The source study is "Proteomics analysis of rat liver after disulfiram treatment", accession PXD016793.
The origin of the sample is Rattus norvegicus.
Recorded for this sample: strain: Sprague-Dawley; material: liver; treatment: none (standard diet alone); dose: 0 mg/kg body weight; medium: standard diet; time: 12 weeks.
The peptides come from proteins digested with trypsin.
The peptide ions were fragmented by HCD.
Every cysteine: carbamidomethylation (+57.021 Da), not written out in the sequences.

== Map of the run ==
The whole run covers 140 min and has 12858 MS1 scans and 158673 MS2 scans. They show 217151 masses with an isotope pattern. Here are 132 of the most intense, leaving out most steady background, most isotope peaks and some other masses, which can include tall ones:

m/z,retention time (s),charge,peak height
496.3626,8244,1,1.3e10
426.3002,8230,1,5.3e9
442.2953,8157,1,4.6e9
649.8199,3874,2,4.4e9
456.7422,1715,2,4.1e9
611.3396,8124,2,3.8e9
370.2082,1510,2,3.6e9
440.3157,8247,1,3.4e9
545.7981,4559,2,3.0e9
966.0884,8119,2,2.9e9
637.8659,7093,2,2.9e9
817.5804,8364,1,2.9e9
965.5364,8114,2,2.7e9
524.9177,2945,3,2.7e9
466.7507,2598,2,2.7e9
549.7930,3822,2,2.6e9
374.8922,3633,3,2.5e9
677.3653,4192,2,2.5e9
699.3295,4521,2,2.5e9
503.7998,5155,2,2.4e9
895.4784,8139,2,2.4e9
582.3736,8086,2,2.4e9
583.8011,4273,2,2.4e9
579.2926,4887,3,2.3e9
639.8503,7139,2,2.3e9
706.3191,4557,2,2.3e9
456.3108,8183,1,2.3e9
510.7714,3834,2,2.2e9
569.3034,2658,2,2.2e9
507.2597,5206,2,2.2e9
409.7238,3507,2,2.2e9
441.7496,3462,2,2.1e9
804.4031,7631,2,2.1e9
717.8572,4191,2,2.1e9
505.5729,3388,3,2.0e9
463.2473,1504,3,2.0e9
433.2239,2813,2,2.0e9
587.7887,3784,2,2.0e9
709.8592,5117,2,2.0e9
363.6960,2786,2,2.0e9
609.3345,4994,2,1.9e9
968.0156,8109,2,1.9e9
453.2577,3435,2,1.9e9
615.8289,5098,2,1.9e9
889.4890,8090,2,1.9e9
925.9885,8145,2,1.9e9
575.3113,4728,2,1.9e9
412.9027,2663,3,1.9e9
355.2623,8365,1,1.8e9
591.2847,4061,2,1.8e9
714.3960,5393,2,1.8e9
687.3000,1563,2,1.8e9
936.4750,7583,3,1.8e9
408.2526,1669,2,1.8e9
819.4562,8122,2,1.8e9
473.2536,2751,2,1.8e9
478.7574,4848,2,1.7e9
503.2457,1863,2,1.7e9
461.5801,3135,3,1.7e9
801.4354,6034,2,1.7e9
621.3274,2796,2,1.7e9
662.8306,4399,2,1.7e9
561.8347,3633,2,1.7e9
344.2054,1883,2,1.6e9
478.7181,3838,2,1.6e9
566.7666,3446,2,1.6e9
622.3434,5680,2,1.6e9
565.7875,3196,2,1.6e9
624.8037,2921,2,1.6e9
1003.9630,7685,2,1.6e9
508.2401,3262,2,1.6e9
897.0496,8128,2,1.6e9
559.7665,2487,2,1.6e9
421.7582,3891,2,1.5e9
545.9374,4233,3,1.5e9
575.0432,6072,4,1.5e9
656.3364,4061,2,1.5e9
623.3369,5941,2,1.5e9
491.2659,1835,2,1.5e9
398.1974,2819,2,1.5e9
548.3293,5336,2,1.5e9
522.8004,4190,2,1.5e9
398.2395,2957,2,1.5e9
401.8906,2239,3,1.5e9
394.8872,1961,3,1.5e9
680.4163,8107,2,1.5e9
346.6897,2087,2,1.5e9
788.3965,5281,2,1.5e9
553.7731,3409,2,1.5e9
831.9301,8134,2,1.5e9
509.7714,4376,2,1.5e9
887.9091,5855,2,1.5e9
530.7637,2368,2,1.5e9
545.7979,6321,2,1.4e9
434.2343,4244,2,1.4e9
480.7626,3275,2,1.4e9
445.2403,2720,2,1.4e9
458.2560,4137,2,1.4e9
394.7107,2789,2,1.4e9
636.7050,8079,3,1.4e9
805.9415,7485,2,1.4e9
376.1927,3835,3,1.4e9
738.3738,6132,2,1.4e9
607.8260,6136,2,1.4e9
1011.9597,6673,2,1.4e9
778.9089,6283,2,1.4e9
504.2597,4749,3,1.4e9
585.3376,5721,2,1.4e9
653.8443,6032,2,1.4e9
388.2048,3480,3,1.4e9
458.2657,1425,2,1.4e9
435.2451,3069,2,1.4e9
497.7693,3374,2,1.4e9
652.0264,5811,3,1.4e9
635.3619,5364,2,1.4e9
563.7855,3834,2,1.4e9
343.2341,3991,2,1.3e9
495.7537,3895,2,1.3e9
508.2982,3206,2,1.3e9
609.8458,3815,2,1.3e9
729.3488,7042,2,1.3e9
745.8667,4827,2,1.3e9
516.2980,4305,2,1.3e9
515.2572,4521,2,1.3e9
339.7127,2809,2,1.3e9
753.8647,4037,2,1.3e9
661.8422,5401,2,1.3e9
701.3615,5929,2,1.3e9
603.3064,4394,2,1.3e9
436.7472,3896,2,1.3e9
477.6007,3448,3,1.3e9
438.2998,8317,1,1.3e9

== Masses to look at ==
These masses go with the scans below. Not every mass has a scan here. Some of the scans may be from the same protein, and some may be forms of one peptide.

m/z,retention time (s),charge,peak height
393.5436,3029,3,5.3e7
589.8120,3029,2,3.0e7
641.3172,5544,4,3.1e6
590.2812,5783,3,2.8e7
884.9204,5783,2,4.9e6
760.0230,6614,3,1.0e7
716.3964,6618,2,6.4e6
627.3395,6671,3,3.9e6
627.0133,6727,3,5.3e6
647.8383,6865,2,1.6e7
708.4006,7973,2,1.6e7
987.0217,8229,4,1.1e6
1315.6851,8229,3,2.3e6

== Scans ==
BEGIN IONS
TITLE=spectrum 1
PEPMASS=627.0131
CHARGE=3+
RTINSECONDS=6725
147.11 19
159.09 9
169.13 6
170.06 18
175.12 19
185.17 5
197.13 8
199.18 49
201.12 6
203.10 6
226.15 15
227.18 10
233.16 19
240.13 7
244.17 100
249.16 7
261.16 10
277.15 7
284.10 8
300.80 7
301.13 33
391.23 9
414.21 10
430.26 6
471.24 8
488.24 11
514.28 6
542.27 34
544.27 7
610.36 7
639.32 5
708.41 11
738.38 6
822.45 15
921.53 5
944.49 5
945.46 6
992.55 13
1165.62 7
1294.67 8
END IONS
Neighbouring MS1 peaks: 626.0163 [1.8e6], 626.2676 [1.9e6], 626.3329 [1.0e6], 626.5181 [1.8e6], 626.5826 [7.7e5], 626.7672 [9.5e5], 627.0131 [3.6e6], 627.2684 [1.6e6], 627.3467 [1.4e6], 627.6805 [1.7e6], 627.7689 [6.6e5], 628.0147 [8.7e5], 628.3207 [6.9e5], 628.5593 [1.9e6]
Best hit: IITEKETEINGFLFPK
Estimated probability: 99%
Also possible: none
Source protein: Sterol 26-hydroxylase, mitochondrial (Cyp27a1, P17178)
Interpreted peaks:
| m/z | ion |
|---|---|
| 147.11 | y1 |
| 199.18 | a2 |
| 226.15 | y2-H2O |
| 227.18 | b2 |
| 233.16 | internal-FL-CO |
| 244.17 | y2 |
| 261.16 | internal-FL |
| 391.23 | y3 |
| 488.24 | internal-TEKE |
| 639.32 | y11-NH3^2 |
| 708.41 | y6 |
| 822.45 | y7 |
| 944.49 | b8 |
| 1165.62 | y10 |
| 1294.67 | y11 |

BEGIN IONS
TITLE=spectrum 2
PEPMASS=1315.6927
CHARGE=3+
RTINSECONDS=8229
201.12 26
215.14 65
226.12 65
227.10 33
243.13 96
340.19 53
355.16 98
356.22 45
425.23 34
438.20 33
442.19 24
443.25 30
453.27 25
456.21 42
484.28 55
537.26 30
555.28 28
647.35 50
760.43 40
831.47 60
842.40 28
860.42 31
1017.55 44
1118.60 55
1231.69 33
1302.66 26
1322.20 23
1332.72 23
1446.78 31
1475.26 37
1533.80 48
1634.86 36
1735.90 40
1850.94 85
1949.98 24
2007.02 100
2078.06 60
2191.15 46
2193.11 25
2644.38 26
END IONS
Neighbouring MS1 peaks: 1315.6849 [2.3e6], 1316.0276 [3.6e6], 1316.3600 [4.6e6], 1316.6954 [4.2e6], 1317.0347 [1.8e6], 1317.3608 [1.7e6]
Best hit: ELLSPQETVGTFPELILAGVDTTSNTLTWALYHLSK
Estimated probability: 99%
Also possible: none
Source protein: Sterol 26-hydroxylase, mitochondrial (Cyp27a1, P17178)
Interpreted peaks:
| m/z | ion |
|---|---|
| 201.12 | internal-LS |
| 215.14 | a2 |
| 226.12 | internal-PQ |
| 227.10 | internal-PE |
| 243.13 | b2 |
| 340.19 | internal-PEL |
| 355.16 | internal-PQE |
| 356.22 | b3 |
| 425.23 | b4-H2O |
| 442.19 | internal-SPQE |
| 443.25 | b4 |
| 453.27 | internal-PELI |
| 456.21 | internal-PQET |
| 484.28 | y4 |
| 555.28 | internal-PQETV |
| 647.35 | y5 |
| 760.43 | y6 |
| 831.47 | y7 |
| 1017.55 | y8 |
| 1118.60 | y9 |
| 1231.69 | y10 |
| 1302.66 | b12 |
| 1322.20 | y24^2 |
| 1332.72 | y11 |
| 1446.78 | y12 |
| 1533.80 | y13 |
| 1634.86 | y14 |
| 1735.90 | y15 |
| 1850.94 | y16 |
| 1949.98 | y17 |
| 2007.02 | y18 |
| 2078.06 | y19 |
| 2191.15 | y20 |
| 2193.11 | b21-NH3 |

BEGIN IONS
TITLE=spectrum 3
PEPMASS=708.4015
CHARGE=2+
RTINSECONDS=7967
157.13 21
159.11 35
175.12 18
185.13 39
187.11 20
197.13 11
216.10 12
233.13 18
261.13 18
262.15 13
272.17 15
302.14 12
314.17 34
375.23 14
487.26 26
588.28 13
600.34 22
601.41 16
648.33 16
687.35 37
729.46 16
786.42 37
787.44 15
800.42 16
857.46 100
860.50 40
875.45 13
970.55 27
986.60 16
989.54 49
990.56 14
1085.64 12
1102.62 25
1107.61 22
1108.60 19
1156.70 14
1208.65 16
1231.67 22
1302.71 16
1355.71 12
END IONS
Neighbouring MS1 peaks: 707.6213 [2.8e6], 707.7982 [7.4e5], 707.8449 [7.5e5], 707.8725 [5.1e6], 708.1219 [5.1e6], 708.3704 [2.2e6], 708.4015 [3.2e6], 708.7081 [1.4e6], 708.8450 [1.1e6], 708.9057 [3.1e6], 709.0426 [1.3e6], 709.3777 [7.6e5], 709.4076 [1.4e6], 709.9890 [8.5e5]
Best hit: IAELEMQLLLSR
Estimated probability: 99%
Also possible: none
Source protein: Sterol 26-hydroxylase, mitochondrial (Cyp27a1, P17178)
Interpreted peaks:
| m/z | ion |
|---|---|
| 157.13 | a2 |
| 175.12 | y1 |
| 185.13 | b2 |
| 262.15 | y2 |
| 314.17 | b3 |
| 375.23 | y3 |
| 687.35 | b6 |
| 729.46 | y6 |
| 860.50 | y7 |
| 989.54 | y8 |
| 1102.62 | y9 |
| 1231.67 | y10 |
| 1302.71 | y11 |

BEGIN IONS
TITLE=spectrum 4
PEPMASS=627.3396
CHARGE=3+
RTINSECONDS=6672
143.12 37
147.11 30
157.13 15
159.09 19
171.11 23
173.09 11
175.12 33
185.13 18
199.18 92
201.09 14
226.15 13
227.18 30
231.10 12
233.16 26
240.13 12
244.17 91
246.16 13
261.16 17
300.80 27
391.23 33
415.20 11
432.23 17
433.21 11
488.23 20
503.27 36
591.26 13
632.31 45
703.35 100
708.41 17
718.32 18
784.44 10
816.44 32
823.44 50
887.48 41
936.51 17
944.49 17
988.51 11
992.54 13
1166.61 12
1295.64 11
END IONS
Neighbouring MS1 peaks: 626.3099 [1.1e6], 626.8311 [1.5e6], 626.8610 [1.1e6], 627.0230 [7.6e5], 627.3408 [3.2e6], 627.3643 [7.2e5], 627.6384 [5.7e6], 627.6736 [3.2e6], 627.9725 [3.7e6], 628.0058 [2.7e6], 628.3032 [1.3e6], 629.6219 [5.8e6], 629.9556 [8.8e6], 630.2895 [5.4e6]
Relative to scan 1, the neutral mass is about 0.98 Da heavier. Recurring here: that scan's b2, b8, y1, y2, y3 and y6. Moved by the same mass: that scan's y7 to 823.44, y10 to 1166.61, y11 to 1295.64.
Best hit: IITEKETEIN(+0.98)GFLFPK
Estimated probability: 99%
Also possible: none
Source protein: Sterol 26-hydroxylase, mitochondrial (Cyp27a1, P17178)
Interpreted peaks:
| m/z | ion |
|---|---|
| 147.11 | y1 |
| 199.18 | a2 |
| 226.15 | y2-H2O |
| 227.18 | b2 |
| 244.17 | y2 |
| 391.23 | y3 |
| 433.21 | internal-IN(+0.98)GF |
| 488.23 | internal-TEKE |
| 708.41 | y6 |
| 823.44 | y7 |
| 936.51 | y8 |
| 944.49 | b8 |
| 1166.61 | y10 |
| 1295.64 | y11 |

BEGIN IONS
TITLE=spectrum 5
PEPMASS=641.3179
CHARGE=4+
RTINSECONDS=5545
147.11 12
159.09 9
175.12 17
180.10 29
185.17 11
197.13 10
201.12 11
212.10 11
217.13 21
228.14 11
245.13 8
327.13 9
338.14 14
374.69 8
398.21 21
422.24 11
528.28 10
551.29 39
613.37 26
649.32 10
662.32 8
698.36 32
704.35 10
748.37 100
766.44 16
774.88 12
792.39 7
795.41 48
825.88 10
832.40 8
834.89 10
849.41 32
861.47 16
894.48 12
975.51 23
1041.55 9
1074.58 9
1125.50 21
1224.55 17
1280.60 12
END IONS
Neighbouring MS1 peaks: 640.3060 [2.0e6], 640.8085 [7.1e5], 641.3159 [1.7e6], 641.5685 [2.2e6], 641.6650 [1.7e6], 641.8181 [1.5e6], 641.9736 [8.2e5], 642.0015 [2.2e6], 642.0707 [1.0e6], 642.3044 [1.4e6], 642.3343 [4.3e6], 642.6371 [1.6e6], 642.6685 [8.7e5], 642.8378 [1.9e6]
Best hit: KREDDNSGIQHPFGSVPFGYGVR
Estimated probability: 90%
Also possible: none
Source protein: Sterol 26-hydroxylase, mitochondrial (Cyp27a1, P17178)
Interpreted peaks:
| m/z | ion |
|---|---|
| 175.12 | y1 |
| 398.21 | y7^2 |
| 551.29 | y5 |
| 698.36 | y6 |
| 795.41 | y7 |
| 825.88 | b15-H2O^2 |
| 834.89 | b15^2 |
| 894.48 | y8 |
| 1280.60 | b11 |
Likely interfering peptide: KVYEEVLNVTPNDGFAK, 3+, precursor 641.67. Ions: y1 147.11, y4 422.24, b5 649.32, y8 849.41, b7 861.47, b8 975.51, b9 1074.58

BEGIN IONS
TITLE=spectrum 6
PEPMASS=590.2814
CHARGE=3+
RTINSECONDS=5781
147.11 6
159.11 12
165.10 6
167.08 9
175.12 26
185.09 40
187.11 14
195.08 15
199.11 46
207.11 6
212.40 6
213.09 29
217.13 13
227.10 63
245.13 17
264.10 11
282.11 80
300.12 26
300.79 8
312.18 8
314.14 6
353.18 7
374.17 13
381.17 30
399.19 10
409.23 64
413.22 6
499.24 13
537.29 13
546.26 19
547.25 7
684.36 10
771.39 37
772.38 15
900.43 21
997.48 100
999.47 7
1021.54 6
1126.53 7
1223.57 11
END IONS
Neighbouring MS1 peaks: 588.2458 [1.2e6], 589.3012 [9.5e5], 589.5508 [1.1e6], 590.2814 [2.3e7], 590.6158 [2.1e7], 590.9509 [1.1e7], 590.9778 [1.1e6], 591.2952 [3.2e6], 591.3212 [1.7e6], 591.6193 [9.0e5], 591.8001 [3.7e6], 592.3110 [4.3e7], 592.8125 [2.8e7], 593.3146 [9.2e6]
Best hit: DPSVFPEPESFQPHR
Estimated probability: 99%
Also possible: none
Source protein: Sterol 26-hydroxylase, mitochondrial (Cyp27a1, P17178)
Interpreted peaks:
| m/z | ion |
|---|---|
| 159.11 | internal-SV-CO |
| 175.12 | y1 |
| 185.09 | a2 |
| 187.11 | internal-SV |
| 195.08 | b2-H2O |
| 199.11 | internal-PE-CO |
| 213.09 | b2 |
| 217.13 | internal-FP-CO |
| 227.10 | internal-PE |
| 245.13 | internal-FP |
| 282.11 | b3-H2O |
| 300.12 | b3 |
| 312.18 | y2 |
| 314.14 | internal-PES |
| 374.17 | internal-FPE |
| 381.17 | b4-H2O |
| 399.19 | b4 |
| 409.23 | y3 |
| 499.24 | y8^2 |
| 537.29 | y4 |
| 546.26 | b5 |
| 684.36 | y5 |
| 771.39 | y6 |
| 900.43 | y7 |
| 997.48 | y8 |
| 1126.53 | y9 |
| 1223.57 | y10 |

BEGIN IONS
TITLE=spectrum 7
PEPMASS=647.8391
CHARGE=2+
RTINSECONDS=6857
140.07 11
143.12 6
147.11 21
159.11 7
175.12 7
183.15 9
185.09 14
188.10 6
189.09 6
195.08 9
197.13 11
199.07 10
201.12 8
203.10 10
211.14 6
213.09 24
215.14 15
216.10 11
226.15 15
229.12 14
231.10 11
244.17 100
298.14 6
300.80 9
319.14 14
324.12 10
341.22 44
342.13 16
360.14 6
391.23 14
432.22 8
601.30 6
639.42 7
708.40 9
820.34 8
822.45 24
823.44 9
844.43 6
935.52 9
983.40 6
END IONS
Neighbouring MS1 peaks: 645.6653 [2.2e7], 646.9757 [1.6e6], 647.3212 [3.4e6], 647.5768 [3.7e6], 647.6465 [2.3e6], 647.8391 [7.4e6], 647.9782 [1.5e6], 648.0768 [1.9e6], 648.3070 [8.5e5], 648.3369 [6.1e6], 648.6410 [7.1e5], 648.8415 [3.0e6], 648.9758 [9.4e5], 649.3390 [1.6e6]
Compared with scan 1, this peptide measures about 584.35 Da lighter. Shared peaks include scan 1's y1, y2, y3, y6 and y7. Moved by the same mass: scan 1's b8 to 360.14 (b3 here).
Best hit: ETEINGFLFPK
Estimated probability: 99%
Also possible: none
Source protein: Sterol 26-hydroxylase, mitochondrial (Cyp27a1, P17178)
Interpreted peaks:
| m/z | ion |
|---|---|
| 147.11 | y1 |
| 203.10 | a2 |
| 213.09 | b2-H2O |
| 226.15 | y2-H2O |
| 231.10 | b2 |
| 244.17 | y2 |
| 319.14 | internal-NGF |
| 342.13 | b3-H2O |
| 360.14 | b3 |
| 391.23 | y3 |
| 432.22 | internal-INGF |
| 708.40 | y6 |
| 822.45 | y7 |
| 935.52 | y8 |

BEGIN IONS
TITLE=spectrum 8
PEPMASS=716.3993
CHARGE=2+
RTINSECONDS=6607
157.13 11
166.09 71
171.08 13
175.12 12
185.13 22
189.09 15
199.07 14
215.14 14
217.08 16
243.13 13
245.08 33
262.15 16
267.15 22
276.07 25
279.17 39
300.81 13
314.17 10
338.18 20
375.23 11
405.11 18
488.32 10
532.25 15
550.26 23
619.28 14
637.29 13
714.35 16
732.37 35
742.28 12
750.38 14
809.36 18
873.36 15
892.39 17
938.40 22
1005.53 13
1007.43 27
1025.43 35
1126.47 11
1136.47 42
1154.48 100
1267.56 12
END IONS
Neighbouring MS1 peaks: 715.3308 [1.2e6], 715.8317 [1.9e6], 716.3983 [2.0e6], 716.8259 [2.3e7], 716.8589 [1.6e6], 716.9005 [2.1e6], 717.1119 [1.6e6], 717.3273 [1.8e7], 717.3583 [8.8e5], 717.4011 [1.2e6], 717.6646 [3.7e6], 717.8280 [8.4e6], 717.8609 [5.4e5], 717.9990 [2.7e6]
Against scan 3, the neutral mass is about 16.00 Da heavier. Recurring here: scan 3's b2, b3, y1, y2 and y3. Moved by the same mass: scan 3's y8 to 1005.53.
Best hit: IAELEM(+15.99)QLLLSR
Estimated probability: 90%
Also possible: none
Source protein: Sterol 26-hydroxylase, mitochondrial (Cyp27a1, P17178)
Interpreted peaks:
| m/z | ion |
|---|---|
| 157.13 | a2 |
| 175.12 | y1 |
| 185.13 | b2 |
| 262.15 | y2 |
| 314.17 | b3 |
| 375.23 | y3 |
| 488.32 | y4 |
| 1005.53 | y8 |
Likely interfering peptide: ESPVHSICDELF, 2+, precursor 716.82. Ions: y1 166.09, b2 217.08, y2 279.17, b5 550.26, b6 637.29, b7 750.38, b9 1025.43, b10 1154.48, b11 1267.56

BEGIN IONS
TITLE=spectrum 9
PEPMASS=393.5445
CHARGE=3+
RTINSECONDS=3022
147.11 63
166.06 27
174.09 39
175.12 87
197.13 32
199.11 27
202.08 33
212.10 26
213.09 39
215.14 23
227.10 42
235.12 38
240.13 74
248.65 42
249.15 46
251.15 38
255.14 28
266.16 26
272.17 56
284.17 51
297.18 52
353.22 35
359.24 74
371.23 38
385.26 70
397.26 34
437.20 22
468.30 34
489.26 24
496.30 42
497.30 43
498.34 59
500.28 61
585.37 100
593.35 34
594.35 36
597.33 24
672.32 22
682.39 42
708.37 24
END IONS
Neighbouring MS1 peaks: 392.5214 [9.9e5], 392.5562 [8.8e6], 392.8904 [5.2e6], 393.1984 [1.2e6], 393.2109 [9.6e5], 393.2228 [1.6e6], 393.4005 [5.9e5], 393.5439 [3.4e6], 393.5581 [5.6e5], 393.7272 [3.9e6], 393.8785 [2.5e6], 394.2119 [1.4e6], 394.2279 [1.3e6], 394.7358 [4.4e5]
Best hit: NPEIQEALHK
Estimated probability: 99%
Also possible: none
Source protein: Sterol 26-hydroxylase, mitochondrial (Cyp27a1, P17178)
Interpreted peaks:
| m/z | ion |
|---|---|
| 147.11 | y1 |
| 212.10 | b2 |
| 266.16 | y2-H2O |
| 284.17 | y2 |
| 397.26 | y3 |
| 437.20 | b4-NH3 |
| 468.30 | y4 |
| 597.33 | y5 |
| 708.37 | y6-NH3 |
Likely interfering peptide: EKIPDPHALR, 3+, precursor 392.56. Ions: y1 175.12, y3 359.24, b3 371.23, y4 496.30, y5 593.35

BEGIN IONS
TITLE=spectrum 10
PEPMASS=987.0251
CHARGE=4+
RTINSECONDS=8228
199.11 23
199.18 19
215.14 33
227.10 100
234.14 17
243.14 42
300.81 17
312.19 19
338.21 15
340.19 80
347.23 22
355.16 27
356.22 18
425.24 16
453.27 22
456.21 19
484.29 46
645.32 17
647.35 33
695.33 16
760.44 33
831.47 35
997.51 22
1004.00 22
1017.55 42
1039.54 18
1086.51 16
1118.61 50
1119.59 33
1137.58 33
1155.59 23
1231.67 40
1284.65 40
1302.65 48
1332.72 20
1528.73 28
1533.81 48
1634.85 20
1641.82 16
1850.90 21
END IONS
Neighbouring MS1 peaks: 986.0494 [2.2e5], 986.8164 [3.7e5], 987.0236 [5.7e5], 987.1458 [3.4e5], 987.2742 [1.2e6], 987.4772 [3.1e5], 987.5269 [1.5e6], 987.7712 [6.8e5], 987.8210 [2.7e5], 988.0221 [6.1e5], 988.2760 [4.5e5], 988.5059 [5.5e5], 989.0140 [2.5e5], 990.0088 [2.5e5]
The same neutral mass as scan 2, in a different charge state and at about the same time. Shared peaks include that scan's y6, y7, y8, y9, y10, y11, y13 and y14.
Best hit: ELLSPQETVGTFPELILAGVDTTSNTLTWALYHLSK
Estimated probability: 90%
Also possible: none
Source protein: Sterol 26-hydroxylase, mitochondrial (Cyp27a1, P17178)
Interpreted peaks:
| m/z | ion |
|---|---|
| 199.11 | internal-PE-CO |
| 215.14 | a2 |
| 227.10 | internal-PE |
| 234.14 | y2 |
| 243.14 | b2 |
| 338.21 | b3-H2O |
| 340.19 | internal-PEL |
| 347.23 | y3 |
| 355.16 | internal-PQE |
| 356.22 | b3 |
| 425.24 | b4-H2O |
| 453.27 | internal-PELI |
| 456.21 | internal-PQET |
| 484.29 | y4 |
| 647.35 | y5 |
| 760.44 | y6 |
| 831.47 | y7 |
| 997.51 | b9 |
| 1004.00 | y18^2 |
| 1017.55 | y8 |
| 1039.54 | y19^2 |
| 1118.61 | y9 |
| 1137.58 | b11-H2O |
| 1155.59 | b11 |
| 1231.67 | y10 |
| 1284.65 | b12-H2O |
| 1302.65 | b12 |
| 1332.72 | y11 |
| 1528.73 | b14 |
| 1533.81 | y13 |
| 1634.85 | y14 |
| 1641.82 | b15 |
| 1850.90 | y16 |

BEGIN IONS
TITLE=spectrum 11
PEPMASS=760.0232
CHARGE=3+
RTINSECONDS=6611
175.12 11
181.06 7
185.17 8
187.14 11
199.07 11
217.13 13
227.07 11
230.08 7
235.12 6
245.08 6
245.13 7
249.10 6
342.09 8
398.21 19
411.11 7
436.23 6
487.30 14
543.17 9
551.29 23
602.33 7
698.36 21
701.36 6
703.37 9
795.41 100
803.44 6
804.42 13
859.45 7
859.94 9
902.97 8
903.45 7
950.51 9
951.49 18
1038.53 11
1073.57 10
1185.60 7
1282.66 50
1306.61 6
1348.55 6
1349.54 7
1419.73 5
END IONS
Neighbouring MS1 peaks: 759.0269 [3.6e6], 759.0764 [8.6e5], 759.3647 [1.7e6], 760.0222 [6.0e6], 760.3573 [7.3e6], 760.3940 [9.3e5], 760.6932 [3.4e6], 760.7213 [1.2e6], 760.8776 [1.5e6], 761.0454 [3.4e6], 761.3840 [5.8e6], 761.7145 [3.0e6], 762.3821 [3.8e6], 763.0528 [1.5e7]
Compared with scan 5, this peptide measures about 284.19 Da lighter. The peaks in common include that scan's y1, y5, y6, y7 and y7^2.
Best hit: EDDNSGIQHPFGSVPFGYGVR
Estimated probability: 99%
Also possible: none
Source protein: Sterol 26-hydroxylase, mitochondrial (Cyp27a1, P17178)
Interpreted peaks:
| m/z | ion |
|---|---|
| 175.12 | y1 |
| 217.13 | internal-PF-CO |
| 227.07 | b2-H2O |
| 230.08 | internal-DN |
| 235.12 | internal-HP |
| 245.08 | b2 |
| 245.13 | internal-PF |
| 342.09 | b3-H2O |
| 398.21 | y7^2 |
| 436.23 | internal-GIQH |
| 543.17 | b5-H2O |
| 551.29 | y5 |
| 698.36 | y6 |
| 701.36 | y13-H2O^2 |
| 795.41 | y7 |
| 859.45 | y16^2 |
| 859.94 | y16^2 13C |
| 902.97 | y17^2 |
| 1038.53 | y10 |
| 1185.60 | y11 |
| 1282.66 | y12 |
| 1419.73 | y13 |

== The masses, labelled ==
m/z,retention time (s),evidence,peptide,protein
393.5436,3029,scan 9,NPEIQEALHK,Cyp27a1
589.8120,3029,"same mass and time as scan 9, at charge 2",NPEIQEALHK,Cyp27a1
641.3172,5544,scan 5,KREDDNSGIQHPFGSVPFGYGVR,Cyp27a1
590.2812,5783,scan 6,DPSVFPEPESFQPHR,Cyp27a1
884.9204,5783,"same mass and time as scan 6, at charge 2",DPSVFPEPESFQPHR,Cyp27a1
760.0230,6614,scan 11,EDDNSGIQHPFGSVPFGYGVR,Cyp27a1
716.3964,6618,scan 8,IAELEM(+15.99)QLLLSR,Cyp27a1
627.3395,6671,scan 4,IITEKETEIN(+0.98)GFLFPK,Cyp27a1
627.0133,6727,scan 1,IITEKETEINGFLFPK,Cyp27a1
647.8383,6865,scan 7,ETEINGFLFPK,Cyp27a1
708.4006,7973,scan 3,IAELEMQLLLSR,Cyp27a1
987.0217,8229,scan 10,ELLSPQETVGTFPELILAGVDTTSNTLTWALYHLSK,Cyp27a1
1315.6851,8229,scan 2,ELLSPQETVGTFPELILAGVDTTSNTLTWALYHLSK,Cyp27a1

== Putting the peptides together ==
- Scans 1, 2, 3, 4, 5, 6, 7, 8, 9, 10 and 11: 8 peptides of Sterol 26-hydroxylase, mitochondrial (Cyp27a1, P17178). These scans cover residues 320-365, 408-423, 437-451, 455-477 and 484-495 of its 533 residues.